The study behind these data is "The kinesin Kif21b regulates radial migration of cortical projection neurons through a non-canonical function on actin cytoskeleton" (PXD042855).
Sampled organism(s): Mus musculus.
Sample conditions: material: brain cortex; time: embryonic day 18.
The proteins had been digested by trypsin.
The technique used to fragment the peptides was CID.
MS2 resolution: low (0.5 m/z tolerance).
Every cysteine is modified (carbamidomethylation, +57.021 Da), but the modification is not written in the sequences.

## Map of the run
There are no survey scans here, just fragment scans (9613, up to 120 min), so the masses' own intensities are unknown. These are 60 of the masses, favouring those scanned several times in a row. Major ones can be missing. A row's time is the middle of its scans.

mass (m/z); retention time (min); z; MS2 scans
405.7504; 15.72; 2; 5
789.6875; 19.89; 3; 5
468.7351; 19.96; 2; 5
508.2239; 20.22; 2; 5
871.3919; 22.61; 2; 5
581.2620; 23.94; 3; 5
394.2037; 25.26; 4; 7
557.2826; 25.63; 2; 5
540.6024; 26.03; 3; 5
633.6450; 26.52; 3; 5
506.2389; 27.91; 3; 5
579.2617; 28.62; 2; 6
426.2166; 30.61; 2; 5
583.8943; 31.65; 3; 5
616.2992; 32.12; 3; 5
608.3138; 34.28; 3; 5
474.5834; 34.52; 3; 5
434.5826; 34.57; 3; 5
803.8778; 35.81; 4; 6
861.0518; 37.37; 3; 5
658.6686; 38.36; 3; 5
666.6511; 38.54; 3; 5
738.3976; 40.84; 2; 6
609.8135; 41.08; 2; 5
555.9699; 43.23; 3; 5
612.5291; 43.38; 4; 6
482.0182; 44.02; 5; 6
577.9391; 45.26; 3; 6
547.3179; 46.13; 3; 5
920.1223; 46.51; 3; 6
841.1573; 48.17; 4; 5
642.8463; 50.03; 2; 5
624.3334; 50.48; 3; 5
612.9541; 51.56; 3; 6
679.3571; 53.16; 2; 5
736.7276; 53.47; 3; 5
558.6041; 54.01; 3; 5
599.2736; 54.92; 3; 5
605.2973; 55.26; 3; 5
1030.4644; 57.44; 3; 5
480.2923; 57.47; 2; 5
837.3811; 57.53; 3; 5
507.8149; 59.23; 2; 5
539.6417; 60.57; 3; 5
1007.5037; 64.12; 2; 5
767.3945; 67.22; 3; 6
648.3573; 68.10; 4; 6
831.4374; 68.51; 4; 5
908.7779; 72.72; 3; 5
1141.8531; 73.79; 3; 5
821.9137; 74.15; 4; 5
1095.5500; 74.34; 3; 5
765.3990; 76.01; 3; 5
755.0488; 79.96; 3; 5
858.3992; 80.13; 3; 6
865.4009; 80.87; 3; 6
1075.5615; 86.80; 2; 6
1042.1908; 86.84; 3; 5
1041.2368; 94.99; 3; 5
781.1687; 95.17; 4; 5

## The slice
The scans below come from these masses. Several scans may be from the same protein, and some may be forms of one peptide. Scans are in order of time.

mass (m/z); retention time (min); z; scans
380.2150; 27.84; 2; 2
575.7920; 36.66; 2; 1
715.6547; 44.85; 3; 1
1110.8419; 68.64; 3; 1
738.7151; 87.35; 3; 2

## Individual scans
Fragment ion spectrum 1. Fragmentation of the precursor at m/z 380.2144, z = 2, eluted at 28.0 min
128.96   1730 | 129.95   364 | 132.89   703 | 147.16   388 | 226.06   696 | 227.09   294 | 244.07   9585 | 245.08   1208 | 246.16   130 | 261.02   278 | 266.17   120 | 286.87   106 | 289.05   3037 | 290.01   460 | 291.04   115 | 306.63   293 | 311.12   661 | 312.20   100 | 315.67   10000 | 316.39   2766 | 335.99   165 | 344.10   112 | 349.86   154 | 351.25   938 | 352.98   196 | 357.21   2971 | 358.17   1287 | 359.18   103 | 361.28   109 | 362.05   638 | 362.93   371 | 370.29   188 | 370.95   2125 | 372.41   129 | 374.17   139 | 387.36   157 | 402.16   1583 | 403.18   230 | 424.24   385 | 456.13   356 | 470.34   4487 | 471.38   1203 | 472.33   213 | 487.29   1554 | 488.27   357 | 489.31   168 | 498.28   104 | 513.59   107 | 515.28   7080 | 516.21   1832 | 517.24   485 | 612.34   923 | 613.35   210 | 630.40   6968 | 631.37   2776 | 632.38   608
Top hit: M[Oxidation]PGTLPK - 0.90 / GACLLPK via the M+1 peak - 0.05
From: Ribosomal protein S6 kinase, polypeptide 2 (Rps6kb2, E9PUN3)
Fragments explained for the leading candidate: 244.07 y2 | 515.28 y5 | 357.21 y3 | 245.08 b2 | 612.34 y6 | 226.06 y2-H2O | 147.16 y1 | 306.63 y6(2+) | 403.18 b4

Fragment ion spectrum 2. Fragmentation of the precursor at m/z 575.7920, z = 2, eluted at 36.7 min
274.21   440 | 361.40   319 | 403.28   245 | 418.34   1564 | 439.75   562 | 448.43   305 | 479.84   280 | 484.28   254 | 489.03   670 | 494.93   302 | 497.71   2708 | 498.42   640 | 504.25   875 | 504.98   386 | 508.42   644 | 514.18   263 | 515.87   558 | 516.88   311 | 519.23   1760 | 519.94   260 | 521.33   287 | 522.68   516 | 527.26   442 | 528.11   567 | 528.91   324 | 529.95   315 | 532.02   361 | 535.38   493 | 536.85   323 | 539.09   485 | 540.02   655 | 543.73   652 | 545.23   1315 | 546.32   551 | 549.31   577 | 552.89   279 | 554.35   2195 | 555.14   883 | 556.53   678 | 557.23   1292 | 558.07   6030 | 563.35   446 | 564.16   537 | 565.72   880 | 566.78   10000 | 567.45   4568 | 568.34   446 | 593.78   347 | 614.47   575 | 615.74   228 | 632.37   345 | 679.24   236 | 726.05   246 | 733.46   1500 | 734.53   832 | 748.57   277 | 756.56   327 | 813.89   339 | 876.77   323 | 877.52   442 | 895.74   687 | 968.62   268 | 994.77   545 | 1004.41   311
Top hit: [Carbamyl]-IVM[Oxidation]TQTPSSK - 0.90
Peaks accounted for: 566.78 p-H2O(2+) | 497.71 y9(2+) | 519.23 y5 | 418.34 y4 | 733.46 b6 | 504.25 b4 | 734.53 b6 13C | 614.47 b5-H2O | 877.52 y8-H2O | 632.37 b5 | 1004.41 b9 | 748.57 y7 | 403.28 b3

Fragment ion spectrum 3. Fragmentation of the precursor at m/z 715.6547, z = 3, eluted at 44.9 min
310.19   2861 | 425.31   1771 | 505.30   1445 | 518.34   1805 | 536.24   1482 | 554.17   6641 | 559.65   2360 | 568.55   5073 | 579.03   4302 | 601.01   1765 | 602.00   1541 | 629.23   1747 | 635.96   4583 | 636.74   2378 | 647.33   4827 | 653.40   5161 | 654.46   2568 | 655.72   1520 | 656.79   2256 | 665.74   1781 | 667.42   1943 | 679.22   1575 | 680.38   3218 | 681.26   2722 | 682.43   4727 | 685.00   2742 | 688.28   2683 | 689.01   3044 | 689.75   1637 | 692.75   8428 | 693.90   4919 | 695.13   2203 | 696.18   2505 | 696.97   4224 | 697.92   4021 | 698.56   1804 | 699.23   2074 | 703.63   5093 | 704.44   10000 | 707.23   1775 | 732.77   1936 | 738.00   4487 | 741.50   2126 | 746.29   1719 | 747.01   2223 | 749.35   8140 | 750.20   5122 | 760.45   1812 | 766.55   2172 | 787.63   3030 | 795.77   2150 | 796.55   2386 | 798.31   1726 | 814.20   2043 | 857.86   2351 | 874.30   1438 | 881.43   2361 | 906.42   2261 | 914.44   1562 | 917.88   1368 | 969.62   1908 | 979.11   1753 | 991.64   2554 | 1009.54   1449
Top hit: TSQNSELNNM[Oxidation]QDLVEDYK via the M+1 peak - 0.90
From: Keratin, type II cytoskeletal 2 epidermal (KRT2, P35908, Homo sapiens) (or a close relative), a common contaminant
Peaks accounted for: 692.75 y11(2+) | 749.35 y12(2+) | 554.17 y4 | 653.40 y5 | 568.55 b10(2+) | 647.33 b6 | 635.96 y10(2+) | 579.03 y9(2+) | 310.19 y2 | 654.46 y5 13C | 881.43 y7 | 766.55 y6 | 814.20 y13(2+) | 760.45 b7 | 518.34 b5 | 425.31 y3 | 629.23 b6-H2O | 746.29 b13(2+) | 689.75 b12(2+) | 914.44 y15(2+) | 536.24 y4-H2O | 1009.54 y8 | 874.30 b8 | 917.88 b16(2+)

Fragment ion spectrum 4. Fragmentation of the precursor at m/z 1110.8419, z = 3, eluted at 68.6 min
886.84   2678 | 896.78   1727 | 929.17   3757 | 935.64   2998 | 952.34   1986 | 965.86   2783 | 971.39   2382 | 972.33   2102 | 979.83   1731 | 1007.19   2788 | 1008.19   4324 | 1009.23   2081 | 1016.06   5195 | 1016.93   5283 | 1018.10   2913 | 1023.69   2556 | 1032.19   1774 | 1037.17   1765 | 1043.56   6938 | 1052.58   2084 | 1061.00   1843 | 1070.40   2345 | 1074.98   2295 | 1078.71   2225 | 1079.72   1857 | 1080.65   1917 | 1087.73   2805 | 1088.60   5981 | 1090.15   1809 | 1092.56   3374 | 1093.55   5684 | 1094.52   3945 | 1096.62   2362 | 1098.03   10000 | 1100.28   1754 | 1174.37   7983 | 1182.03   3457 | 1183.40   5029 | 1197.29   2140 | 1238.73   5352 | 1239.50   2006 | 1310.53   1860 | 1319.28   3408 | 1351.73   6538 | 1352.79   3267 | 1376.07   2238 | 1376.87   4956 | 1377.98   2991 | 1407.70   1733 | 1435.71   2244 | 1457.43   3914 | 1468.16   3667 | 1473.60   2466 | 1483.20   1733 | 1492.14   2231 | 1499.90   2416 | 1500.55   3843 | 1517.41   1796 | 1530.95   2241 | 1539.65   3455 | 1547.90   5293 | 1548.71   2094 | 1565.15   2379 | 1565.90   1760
Top hit: no peptide assigned

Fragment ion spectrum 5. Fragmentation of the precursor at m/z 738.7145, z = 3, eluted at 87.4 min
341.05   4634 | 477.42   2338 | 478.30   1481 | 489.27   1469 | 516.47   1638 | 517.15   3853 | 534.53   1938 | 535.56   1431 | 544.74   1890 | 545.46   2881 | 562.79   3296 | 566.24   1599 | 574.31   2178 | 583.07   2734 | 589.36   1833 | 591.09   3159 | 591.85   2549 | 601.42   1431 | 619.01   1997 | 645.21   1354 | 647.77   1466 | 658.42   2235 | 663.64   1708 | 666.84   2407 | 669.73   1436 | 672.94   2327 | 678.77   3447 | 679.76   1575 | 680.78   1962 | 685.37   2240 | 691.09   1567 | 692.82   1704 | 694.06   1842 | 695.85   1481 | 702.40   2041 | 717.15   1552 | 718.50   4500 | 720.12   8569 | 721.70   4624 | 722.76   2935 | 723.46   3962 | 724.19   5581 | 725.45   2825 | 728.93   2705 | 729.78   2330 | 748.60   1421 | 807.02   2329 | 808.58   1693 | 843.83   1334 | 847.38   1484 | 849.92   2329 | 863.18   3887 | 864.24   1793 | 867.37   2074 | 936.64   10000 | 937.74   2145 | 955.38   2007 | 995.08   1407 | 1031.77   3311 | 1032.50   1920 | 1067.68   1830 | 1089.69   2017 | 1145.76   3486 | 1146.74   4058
Top hit: not identified

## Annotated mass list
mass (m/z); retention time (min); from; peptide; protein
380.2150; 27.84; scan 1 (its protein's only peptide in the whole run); M[Oxidation]PGTLPK; Rps6kb2 (rests on one peptide)
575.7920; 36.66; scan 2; [Carbamyl]-IVM[Oxidation]TQTPSSK; -
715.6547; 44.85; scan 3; TSQNSELNNM[Oxidation]QDLVEDYK via the M+1 peak; KRT2 of Homo sapiens (or a close relative), a contaminant
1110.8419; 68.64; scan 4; no label; -
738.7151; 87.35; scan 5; no label; -